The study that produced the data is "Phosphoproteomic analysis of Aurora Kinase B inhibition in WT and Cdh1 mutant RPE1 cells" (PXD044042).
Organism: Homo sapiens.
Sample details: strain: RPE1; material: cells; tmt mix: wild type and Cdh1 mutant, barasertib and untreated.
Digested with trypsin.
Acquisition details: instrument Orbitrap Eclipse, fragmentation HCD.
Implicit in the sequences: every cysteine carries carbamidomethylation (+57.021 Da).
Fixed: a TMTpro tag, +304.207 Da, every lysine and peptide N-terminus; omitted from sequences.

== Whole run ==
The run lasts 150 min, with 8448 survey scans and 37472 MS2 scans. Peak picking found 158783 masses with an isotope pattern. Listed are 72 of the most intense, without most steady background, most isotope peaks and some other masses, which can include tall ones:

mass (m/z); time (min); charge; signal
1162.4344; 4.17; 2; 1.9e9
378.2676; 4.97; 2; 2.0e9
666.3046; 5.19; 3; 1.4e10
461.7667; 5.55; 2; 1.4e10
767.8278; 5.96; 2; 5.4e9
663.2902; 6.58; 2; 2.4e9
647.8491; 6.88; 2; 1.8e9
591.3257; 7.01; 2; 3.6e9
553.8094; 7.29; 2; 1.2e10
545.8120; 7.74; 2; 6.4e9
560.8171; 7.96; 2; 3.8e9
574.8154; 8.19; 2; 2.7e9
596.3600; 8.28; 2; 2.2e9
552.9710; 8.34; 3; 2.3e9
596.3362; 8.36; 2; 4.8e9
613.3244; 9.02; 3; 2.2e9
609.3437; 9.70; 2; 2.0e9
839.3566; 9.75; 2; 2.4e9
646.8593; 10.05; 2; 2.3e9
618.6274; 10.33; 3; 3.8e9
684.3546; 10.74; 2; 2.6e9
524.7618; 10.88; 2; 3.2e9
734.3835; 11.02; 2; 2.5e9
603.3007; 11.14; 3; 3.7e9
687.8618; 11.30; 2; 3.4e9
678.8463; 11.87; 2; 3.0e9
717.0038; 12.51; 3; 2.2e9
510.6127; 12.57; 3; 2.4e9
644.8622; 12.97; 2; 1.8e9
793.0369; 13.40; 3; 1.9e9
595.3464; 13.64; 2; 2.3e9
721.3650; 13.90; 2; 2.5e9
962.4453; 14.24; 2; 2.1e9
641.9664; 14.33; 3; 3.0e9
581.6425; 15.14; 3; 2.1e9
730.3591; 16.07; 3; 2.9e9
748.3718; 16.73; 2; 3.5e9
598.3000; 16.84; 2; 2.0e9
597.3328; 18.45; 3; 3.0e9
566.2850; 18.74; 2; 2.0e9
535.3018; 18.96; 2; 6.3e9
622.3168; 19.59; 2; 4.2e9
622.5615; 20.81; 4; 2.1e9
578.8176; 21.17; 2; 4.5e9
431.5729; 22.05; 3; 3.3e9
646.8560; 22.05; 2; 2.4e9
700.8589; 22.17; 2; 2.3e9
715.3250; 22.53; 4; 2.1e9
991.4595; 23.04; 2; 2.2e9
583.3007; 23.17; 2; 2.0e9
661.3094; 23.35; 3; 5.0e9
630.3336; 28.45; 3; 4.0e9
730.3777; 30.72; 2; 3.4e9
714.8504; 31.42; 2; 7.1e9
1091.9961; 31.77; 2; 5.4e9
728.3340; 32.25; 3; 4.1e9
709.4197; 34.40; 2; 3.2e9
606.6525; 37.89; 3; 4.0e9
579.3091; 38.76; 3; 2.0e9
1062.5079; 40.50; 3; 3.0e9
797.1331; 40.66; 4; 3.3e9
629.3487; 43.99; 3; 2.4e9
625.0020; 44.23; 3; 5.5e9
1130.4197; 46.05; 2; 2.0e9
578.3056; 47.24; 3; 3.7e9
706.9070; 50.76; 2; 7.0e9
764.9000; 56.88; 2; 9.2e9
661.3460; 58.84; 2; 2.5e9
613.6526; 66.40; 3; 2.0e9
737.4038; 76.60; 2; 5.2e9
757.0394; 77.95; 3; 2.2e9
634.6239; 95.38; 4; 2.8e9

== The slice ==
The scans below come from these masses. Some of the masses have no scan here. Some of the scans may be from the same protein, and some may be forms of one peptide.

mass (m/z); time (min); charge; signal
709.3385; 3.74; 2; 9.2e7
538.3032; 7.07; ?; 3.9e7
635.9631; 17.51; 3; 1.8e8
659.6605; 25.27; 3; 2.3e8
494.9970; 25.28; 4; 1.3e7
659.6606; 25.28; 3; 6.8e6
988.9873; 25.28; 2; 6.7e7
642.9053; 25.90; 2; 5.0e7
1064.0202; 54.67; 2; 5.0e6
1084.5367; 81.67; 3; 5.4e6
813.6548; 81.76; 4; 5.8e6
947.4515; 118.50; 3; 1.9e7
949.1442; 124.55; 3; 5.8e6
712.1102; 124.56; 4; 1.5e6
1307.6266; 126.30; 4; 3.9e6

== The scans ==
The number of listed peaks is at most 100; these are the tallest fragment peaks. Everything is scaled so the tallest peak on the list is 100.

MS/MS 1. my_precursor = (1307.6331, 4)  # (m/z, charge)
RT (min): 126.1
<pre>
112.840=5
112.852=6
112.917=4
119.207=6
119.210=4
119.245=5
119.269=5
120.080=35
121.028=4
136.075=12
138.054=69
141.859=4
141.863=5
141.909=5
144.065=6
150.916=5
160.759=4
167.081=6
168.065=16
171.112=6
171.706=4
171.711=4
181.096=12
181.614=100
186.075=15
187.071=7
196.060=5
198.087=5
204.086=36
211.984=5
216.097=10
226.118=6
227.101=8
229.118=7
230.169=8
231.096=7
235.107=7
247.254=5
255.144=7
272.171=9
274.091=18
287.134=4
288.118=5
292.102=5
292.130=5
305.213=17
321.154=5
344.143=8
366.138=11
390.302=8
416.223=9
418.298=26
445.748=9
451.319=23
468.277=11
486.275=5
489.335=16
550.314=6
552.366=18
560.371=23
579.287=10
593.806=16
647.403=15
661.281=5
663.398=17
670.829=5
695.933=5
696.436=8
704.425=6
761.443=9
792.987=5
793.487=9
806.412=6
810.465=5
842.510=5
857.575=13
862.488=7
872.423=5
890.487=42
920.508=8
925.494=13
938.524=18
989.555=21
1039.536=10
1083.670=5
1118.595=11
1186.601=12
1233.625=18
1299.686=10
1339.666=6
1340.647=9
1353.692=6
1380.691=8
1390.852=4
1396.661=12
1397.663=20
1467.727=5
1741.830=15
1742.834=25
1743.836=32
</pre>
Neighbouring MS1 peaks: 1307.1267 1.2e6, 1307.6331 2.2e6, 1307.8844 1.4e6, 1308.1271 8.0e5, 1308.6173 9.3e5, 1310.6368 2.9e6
Leading candidate: unassigned

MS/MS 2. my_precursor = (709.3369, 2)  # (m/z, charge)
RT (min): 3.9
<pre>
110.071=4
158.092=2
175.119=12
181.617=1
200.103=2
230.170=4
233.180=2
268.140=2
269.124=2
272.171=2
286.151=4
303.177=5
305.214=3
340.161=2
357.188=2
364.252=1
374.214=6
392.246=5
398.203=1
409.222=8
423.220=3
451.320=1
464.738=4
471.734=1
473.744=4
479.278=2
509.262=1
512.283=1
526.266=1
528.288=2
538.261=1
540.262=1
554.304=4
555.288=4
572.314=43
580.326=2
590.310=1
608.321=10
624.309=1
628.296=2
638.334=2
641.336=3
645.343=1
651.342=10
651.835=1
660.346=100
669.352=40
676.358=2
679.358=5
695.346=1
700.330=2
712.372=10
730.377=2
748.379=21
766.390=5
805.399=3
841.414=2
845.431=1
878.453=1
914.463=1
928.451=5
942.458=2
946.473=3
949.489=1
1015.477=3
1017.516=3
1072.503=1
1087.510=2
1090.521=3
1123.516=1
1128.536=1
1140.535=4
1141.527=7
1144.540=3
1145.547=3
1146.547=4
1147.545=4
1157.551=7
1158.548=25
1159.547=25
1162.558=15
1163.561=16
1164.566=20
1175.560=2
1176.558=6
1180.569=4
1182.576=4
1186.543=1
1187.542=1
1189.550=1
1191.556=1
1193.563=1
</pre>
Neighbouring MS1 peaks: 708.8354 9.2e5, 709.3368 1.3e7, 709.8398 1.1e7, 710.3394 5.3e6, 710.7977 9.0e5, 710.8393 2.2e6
Leading candidate: SSEAS[Phospho]PTAQR
Probability: 99%
Source protein: BRCA1-associated protein (BRAP, Q7Z569)
Interpreted peaks: y1-NH3 158.092, y1 175.119, internal-AQ 200.103, y2-NH3 286.151, y2 303.177, whole tag 305.214, y3-NH3 357.188, a1 364.252, y3 374.214, b1 392.246, internal-PTAQ 398.203, b2 479.278, y5-H2O 554.304, y5-NH3 555.288, y5 572.314, a3 580.326, b3-H2O 590.310, b3 608.321, y6-H3PO4 641.336, precursor-H3PO4++ 660.346, b4 679.358, precursor-H2O++ 700.330, y7-H3PO4 712.372, b5-H3PO4 748.379, y8-H3PO4 841.414, b6-H3PO4 845.431, y9-H3PO4 928.451, b7-H3PO4 946.473, b8-H3PO4 1017.516

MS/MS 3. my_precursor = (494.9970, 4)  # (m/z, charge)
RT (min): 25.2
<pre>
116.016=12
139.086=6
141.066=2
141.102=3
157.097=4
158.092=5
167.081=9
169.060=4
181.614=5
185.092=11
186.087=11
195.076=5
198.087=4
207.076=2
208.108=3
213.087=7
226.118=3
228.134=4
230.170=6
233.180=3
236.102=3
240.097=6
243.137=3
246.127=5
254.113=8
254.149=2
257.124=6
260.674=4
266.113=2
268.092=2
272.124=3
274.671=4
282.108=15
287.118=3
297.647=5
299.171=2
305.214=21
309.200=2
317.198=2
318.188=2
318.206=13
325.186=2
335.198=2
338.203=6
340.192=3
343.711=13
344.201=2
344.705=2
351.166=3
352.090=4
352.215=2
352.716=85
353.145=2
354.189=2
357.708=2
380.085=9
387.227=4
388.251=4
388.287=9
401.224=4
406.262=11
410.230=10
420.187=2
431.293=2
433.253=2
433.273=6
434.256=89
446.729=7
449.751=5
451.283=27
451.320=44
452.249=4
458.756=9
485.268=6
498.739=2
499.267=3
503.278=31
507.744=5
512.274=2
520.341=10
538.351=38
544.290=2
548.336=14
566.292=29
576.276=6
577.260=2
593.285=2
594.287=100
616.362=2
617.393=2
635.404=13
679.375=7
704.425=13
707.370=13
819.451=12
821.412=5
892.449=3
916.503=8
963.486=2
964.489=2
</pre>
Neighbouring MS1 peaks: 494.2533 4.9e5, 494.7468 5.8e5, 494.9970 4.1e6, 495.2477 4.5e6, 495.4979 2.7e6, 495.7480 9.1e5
Leading candidate: ECINAAPDS[Phospho]PSK
Probability: 99%
Source protein: BRCA1-associated protein (BRAP, Q7Z569)
Interpreted peaks: internal-PS-CO 157.097, internal-NA-CO 158.092, internal-PS-H2O 167.081, internal-PS 185.092, internal-NA 186.087, internal-PD 213.087, internal-IN 228.134, internal-NAA 257.124, y2-H2O++ 260.674, internal-INA 299.171, whole tag 305.214, y3-H2O++ 309.200, y3++ 318.206, internal-S[Phospho]PS 352.090, y4-H3PO4++ 352.716, internal-PDS[Phospho] 380.085, a1 406.262, y5-H3PO4++ 410.230, b1 434.256, y1 451.320, y6-H3PO4++ 458.756, y6-H2O++ 498.739, y6++ 507.744, y2-H2O 520.341, y2 538.351, a2 566.292, b2-H2O 576.276, b2 594.287, y3-H2O 617.393, y3 635.404, a3 679.375, y4-H3PO4 704.425, b3 707.370, y5-H3PO4 819.451, b4 821.412, b5 892.449, y6-H3PO4 916.503, b6 963.486, b6 M+1 964.489

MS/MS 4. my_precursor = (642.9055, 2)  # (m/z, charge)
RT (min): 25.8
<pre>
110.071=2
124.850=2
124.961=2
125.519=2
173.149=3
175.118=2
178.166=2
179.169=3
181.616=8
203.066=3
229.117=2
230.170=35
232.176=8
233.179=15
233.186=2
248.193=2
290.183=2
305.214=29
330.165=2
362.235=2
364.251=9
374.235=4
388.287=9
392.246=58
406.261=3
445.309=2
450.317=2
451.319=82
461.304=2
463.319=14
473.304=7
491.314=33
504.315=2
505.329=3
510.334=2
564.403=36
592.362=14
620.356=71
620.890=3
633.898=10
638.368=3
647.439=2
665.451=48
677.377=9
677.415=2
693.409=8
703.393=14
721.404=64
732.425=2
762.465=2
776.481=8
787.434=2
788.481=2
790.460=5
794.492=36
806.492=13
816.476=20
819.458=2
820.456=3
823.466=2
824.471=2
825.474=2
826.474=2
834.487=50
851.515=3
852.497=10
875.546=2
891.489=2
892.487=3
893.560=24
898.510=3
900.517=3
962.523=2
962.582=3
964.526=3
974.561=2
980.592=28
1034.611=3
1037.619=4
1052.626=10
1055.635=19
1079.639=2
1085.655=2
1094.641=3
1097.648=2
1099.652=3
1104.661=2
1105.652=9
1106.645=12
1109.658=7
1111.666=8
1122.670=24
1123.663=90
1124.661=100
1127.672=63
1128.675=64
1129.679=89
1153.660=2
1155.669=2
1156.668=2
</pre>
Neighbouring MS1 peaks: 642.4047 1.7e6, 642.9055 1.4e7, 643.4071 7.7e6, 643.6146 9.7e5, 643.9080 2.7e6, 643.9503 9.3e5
Leading candidate: unassigned

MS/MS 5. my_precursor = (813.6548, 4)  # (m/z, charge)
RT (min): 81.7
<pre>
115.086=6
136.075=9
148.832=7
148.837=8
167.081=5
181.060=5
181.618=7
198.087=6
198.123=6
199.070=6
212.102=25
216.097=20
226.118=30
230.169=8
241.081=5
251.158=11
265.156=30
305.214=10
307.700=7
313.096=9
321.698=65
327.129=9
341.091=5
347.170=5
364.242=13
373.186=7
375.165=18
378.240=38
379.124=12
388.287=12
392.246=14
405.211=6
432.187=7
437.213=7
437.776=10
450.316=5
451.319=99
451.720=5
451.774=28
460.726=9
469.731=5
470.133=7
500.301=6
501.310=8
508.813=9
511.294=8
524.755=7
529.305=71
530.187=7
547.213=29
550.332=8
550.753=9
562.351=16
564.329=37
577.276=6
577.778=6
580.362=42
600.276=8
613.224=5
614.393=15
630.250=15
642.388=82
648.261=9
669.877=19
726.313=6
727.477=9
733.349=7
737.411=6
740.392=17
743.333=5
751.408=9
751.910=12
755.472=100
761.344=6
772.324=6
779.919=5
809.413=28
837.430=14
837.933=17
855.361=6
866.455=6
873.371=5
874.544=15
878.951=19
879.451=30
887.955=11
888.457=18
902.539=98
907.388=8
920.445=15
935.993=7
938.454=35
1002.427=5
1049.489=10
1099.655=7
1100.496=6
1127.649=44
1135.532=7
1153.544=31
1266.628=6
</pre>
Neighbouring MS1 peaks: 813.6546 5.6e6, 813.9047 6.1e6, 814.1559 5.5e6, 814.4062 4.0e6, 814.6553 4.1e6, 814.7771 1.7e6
Leading candidate: SHLIFPQPNYGDTLISQES[Phospho]CEK
Probability: 99%
Source protein: Protocadherin gamma-A11 (PCDHGA11, Q9Y5H2)
Interpreted peaks: imm. Y 136.075, internal-SQ-H2O 198.087, internal-PQ-CO 198.123, internal-PN 212.102, internal-SQ 216.097, internal-PQ 226.118, b2++ 265.156, whole tag 305.214, b3++ 321.698, internal-FPQ 373.186, internal-PNY 375.165, b4++ 378.240, b1 392.246, y4-H3PO4++ 405.211, internal-PNYG 432.187, internal-PQPN 437.213, y1 451.319, b5++ 451.774, y5-H3PO4++ 469.731, b6++ 500.301, a2 501.310, b2-H2O 511.294, b2 529.305, internal-PNYGD 547.213, y2-H2O 562.351, b7++ 564.329, y7-H3PO4++ 577.276, y7-H3PO4++ M+1 577.778, y2 580.362, internal-PQPNY 600.276, a3 614.393, b3 642.388, internal-PNYGDT 648.261, b9++ 669.877, a4 727.477, y3 740.392, b10++ 751.408, b10++ M+1 751.910, b4 755.472, b11++ 779.919, b12++ 837.430, b12++ M+1 837.933, a5 874.544, b13-H2O++ 878.951, b13-H2O++ M+1 879.451, b13++ 887.955, b13++ M+1 888.457, b5 902.539, y4 907.388, b14-NH3++ 935.993, y5-H3PO4 938.454, a7 1099.655, b7 1127.649, y7-H3PO4 1153.544, y8-H3PO4 1266.628

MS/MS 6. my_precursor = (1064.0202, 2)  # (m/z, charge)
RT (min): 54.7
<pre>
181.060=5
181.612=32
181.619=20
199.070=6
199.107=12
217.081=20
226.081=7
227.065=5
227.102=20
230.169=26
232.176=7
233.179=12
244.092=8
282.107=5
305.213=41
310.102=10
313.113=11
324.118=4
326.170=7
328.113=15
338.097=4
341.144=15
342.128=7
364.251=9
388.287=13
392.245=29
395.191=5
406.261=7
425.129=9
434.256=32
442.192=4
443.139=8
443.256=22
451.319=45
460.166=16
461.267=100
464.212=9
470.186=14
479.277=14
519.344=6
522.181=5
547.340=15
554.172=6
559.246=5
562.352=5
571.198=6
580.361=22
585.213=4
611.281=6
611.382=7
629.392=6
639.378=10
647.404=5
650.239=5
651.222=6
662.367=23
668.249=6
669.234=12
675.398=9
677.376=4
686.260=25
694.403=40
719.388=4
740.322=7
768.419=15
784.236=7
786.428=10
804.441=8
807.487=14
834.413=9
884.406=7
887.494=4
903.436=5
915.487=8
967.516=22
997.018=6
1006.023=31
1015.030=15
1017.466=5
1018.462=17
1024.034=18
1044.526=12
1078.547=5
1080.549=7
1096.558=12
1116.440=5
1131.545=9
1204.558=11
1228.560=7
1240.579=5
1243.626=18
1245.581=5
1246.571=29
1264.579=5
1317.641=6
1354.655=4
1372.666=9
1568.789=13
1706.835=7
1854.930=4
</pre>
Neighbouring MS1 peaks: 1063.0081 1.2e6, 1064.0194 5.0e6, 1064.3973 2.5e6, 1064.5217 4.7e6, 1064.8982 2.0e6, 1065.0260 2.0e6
Leading candidate: SS[Phospho]PVEFECINEK
Probability: 99%
Source protein: Copine-3 (CPNE3, O75131)
Interpreted peaks: whole tag 305.213, internal-PVE 326.170, a1 364.251, b1 392.245, y1 451.319, b2-H3PO4 461.267, b2 559.246, y2-H2O 562.352, y2 580.361, y3-NH3 677.376, y3 694.403, b5-H3PO4 786.428, y4 807.487, b5 884.406, y5 967.516, precursor-H3PO4++ 1015.030, y6-H2O 1078.547, y6 1096.558, y7 1243.626, y8-H2O 1354.655, y8 1372.666, y10 1568.789

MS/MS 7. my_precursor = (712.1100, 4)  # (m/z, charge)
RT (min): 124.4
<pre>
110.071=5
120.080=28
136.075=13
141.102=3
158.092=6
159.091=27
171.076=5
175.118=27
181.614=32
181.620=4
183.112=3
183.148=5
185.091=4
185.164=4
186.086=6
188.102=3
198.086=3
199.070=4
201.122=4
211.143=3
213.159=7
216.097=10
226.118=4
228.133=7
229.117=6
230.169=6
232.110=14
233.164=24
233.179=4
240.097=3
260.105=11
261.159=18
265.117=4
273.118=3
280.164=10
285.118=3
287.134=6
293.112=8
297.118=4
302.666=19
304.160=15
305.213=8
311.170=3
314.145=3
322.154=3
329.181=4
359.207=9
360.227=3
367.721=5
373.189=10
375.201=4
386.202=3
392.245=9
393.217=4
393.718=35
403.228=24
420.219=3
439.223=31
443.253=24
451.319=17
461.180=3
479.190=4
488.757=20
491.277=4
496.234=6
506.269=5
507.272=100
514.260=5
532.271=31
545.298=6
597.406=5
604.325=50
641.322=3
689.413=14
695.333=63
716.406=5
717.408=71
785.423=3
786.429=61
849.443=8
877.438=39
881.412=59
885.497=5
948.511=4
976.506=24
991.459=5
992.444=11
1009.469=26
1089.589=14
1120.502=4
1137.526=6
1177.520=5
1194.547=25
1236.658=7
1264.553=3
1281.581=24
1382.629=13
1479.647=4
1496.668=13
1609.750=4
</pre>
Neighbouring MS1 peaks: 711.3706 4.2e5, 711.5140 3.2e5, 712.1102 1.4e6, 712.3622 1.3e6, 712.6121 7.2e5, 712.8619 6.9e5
Leading candidate: SDPLCVLFLNTSGQQWYEVER
Probability: 99%
Source protein: Copine-3 (CPNE3, O75131)
Interpreted peaks: imm. F 120.080, imm. Y 136.075, y1-NH3 158.092, imm. W 159.091, y1 175.118, internal-PL-CO 183.148, internal-VL-CO 185.164, internal-GQ 186.086, internal-NT-CO 188.102, internal-NT-H2O 198.086, internal-EV-CO 201.122, internal-PL 211.143, internal-VL 213.159, internal-NT 216.097, internal-LN 228.133, internal-EV 229.117, internal-CV-CO 232.110, internal-LF-CO 233.164, internal-CV 260.105, internal-LF 261.159, internal-YE-CO 265.117, internal-SGQ 273.118, y2-NH3 287.134, internal-YE 293.112, y2 304.160, whole tag 305.213, internal-LNT-H2O 311.170, internal-GQQ 314.145, internal-LNT 329.181, internal-VLF 360.227, internal-LCV 373.189, internal-FLN 375.201, y3-NH3 386.202, b1 392.245, y3 403.228, internal-WYE-H2O 461.180, internal-WYE 479.190, y7-H2O++ 496.234, b2 507.272, y4-H2O 514.260, y4 532.271, b3 604.325, a4 689.413, y5 695.333, b4 717.408, a5 849.443, b5 877.438, y6 881.412, a6 948.511, b6 976.506, y7-H2O 991.459, y7-NH3 992.444, y7 1009.469, b7 1089.589, y8-NH3 1120.502, y8 1137.526, y9-NH3 1177.520, y9 1194.547, b8 1236.658, y10-NH3 1264.553, y10 1281.581, y11 1382.629, y12-NH3 1479.647, y12 1496.668, y13 1609.750

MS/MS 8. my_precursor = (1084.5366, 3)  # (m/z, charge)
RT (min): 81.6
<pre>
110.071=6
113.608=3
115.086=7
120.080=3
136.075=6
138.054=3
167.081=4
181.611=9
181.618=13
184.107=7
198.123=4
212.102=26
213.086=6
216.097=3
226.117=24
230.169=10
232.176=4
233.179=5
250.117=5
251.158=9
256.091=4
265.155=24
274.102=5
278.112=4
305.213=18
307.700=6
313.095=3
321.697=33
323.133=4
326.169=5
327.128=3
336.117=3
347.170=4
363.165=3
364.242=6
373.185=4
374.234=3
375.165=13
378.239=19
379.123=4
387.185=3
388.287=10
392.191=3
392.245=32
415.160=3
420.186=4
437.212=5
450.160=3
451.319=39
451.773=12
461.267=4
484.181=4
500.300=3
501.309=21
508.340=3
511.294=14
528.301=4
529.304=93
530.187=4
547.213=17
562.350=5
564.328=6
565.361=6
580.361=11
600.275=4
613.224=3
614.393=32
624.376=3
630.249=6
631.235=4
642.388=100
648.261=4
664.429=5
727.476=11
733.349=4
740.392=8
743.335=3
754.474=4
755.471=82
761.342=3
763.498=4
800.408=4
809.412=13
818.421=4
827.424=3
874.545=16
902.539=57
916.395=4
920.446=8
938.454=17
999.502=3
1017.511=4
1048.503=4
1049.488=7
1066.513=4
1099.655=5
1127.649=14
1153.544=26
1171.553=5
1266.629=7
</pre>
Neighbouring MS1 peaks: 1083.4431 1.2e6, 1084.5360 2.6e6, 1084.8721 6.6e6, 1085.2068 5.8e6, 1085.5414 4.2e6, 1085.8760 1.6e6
The same neutral mass as scan 5, at another charge and at about the same time. Recurring here: that scan's b5, b5++, b6++, b7, b7++, y1, y2 and y3.
Leading candidate: SHLIFPQPNYGDTLISQES[Phospho]CEK
Probability: 90%
Alternative assignments: SHLIFPQPNYGDTLIS[Phospho]QESCEK [5%]
Same sequence; the site is what is uncertain.
Source protein: Protocadherin gamma-A11 (PCDHGA11, Q9Y5H2)
Interpreted peaks for the first candidate: imm. H 110.071, imm. F 120.080, imm. Y 136.075, internal-PN-CO 184.107, internal-PQ-CO 198.123, internal-PN 212.102, internal-SQ 216.097, internal-PQ 226.117, internal-NY-CO 250.117, internal-GDT-H2O 256.091, b2++ 265.155, internal-GDT 274.102, internal-NY 278.112, whole tag 305.213, b3++ 321.697, internal-YGD 336.117, internal-FPQ 373.185, internal-PNY 375.165, b4++ 378.239, internal-GDTL 387.185, b1 392.245, internal-PQPN 437.212, internal-NYGD 450.160, y1 451.319, b5++ 451.773, b6++ 500.300, a2 501.309, b2-H2O 511.294, b2 529.304, internal-PNYGD 547.213, y2-H2O 562.350, b7++ 564.328, y2 580.361, internal-PQPNY 600.275, a3 614.393, b3-H2O 624.376, b3 642.388, internal-PNYGDT 648.261, a4 727.476, y3 740.392, b4 755.471, y4-H3PO4 809.412, a5 874.545, b5 902.539, y5-H3PO4 938.454, y6-H3PO4 1066.513, a7 1099.655, b7 1127.649, y7-H3PO4 1153.544, y8-H3PO4 1266.629

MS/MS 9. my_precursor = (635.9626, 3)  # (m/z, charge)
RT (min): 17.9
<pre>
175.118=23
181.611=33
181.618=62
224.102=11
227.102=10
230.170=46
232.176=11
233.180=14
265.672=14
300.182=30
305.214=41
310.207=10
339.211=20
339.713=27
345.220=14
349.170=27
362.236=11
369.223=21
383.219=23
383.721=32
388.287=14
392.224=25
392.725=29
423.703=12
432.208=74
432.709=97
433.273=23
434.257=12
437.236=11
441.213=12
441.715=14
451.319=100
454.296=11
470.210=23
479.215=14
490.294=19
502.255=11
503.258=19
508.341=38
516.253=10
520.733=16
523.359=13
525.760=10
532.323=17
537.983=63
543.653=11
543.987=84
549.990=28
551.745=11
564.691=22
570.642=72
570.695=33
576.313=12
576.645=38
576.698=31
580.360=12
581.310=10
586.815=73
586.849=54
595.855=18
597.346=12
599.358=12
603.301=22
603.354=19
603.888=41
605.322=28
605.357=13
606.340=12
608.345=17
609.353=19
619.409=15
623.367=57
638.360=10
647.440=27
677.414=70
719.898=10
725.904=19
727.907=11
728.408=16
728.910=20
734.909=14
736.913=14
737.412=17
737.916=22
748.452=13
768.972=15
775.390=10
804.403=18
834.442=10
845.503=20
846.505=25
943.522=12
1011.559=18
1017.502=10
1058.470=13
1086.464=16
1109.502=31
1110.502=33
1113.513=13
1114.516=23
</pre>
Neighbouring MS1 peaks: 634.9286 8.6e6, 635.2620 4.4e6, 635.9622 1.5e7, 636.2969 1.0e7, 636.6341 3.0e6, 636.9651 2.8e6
Leading candidate: no peptide assigned

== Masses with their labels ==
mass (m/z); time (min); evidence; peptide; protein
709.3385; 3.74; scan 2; SSEAS[Phospho]PTAQR; BRAP
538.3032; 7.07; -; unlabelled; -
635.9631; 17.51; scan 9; unlabelled; -
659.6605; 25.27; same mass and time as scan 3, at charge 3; ECINAAPDS[Phospho]PSK; BRAP
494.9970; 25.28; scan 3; ECINAAPDS[Phospho]PSK; BRAP
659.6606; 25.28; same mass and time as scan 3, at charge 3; ECINAAPDS[Phospho]PSK; BRAP
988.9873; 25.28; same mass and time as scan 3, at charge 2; ECINAAPDS[Phospho]PSK; BRAP
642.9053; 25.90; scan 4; unlabelled; -
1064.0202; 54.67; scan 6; SS[Phospho]PVEFECINEK; CPNE3
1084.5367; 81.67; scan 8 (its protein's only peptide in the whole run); SHLIFPQPNYGDTLISQES[Phospho]CEK (site uncertain); PCDHGA11 (rests on one peptide)
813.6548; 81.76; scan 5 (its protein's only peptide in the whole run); SHLIFPQPNYGDTLISQES[Phospho]CEK; PCDHGA11 (rests on one peptide)
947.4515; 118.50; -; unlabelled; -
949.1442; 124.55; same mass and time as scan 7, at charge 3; SDPLCVLFLNTSGQQWYEVER; CPNE3
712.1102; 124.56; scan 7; SDPLCVLFLNTSGQQWYEVER; CPNE3
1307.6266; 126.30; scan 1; unlabelled; -

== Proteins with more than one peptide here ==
- Scans 2 and 3: 2 peptides of BRCA1-associated protein (BRAP, Q7Z569). These scans cover residues 93-102 and 109-120 of its 592 residues.
- Scans 6 and 7: 2 peptides of Copine-3 (CPNE3, O75131). These scans cover residues 27-47 and 242-253 of its 537 residues.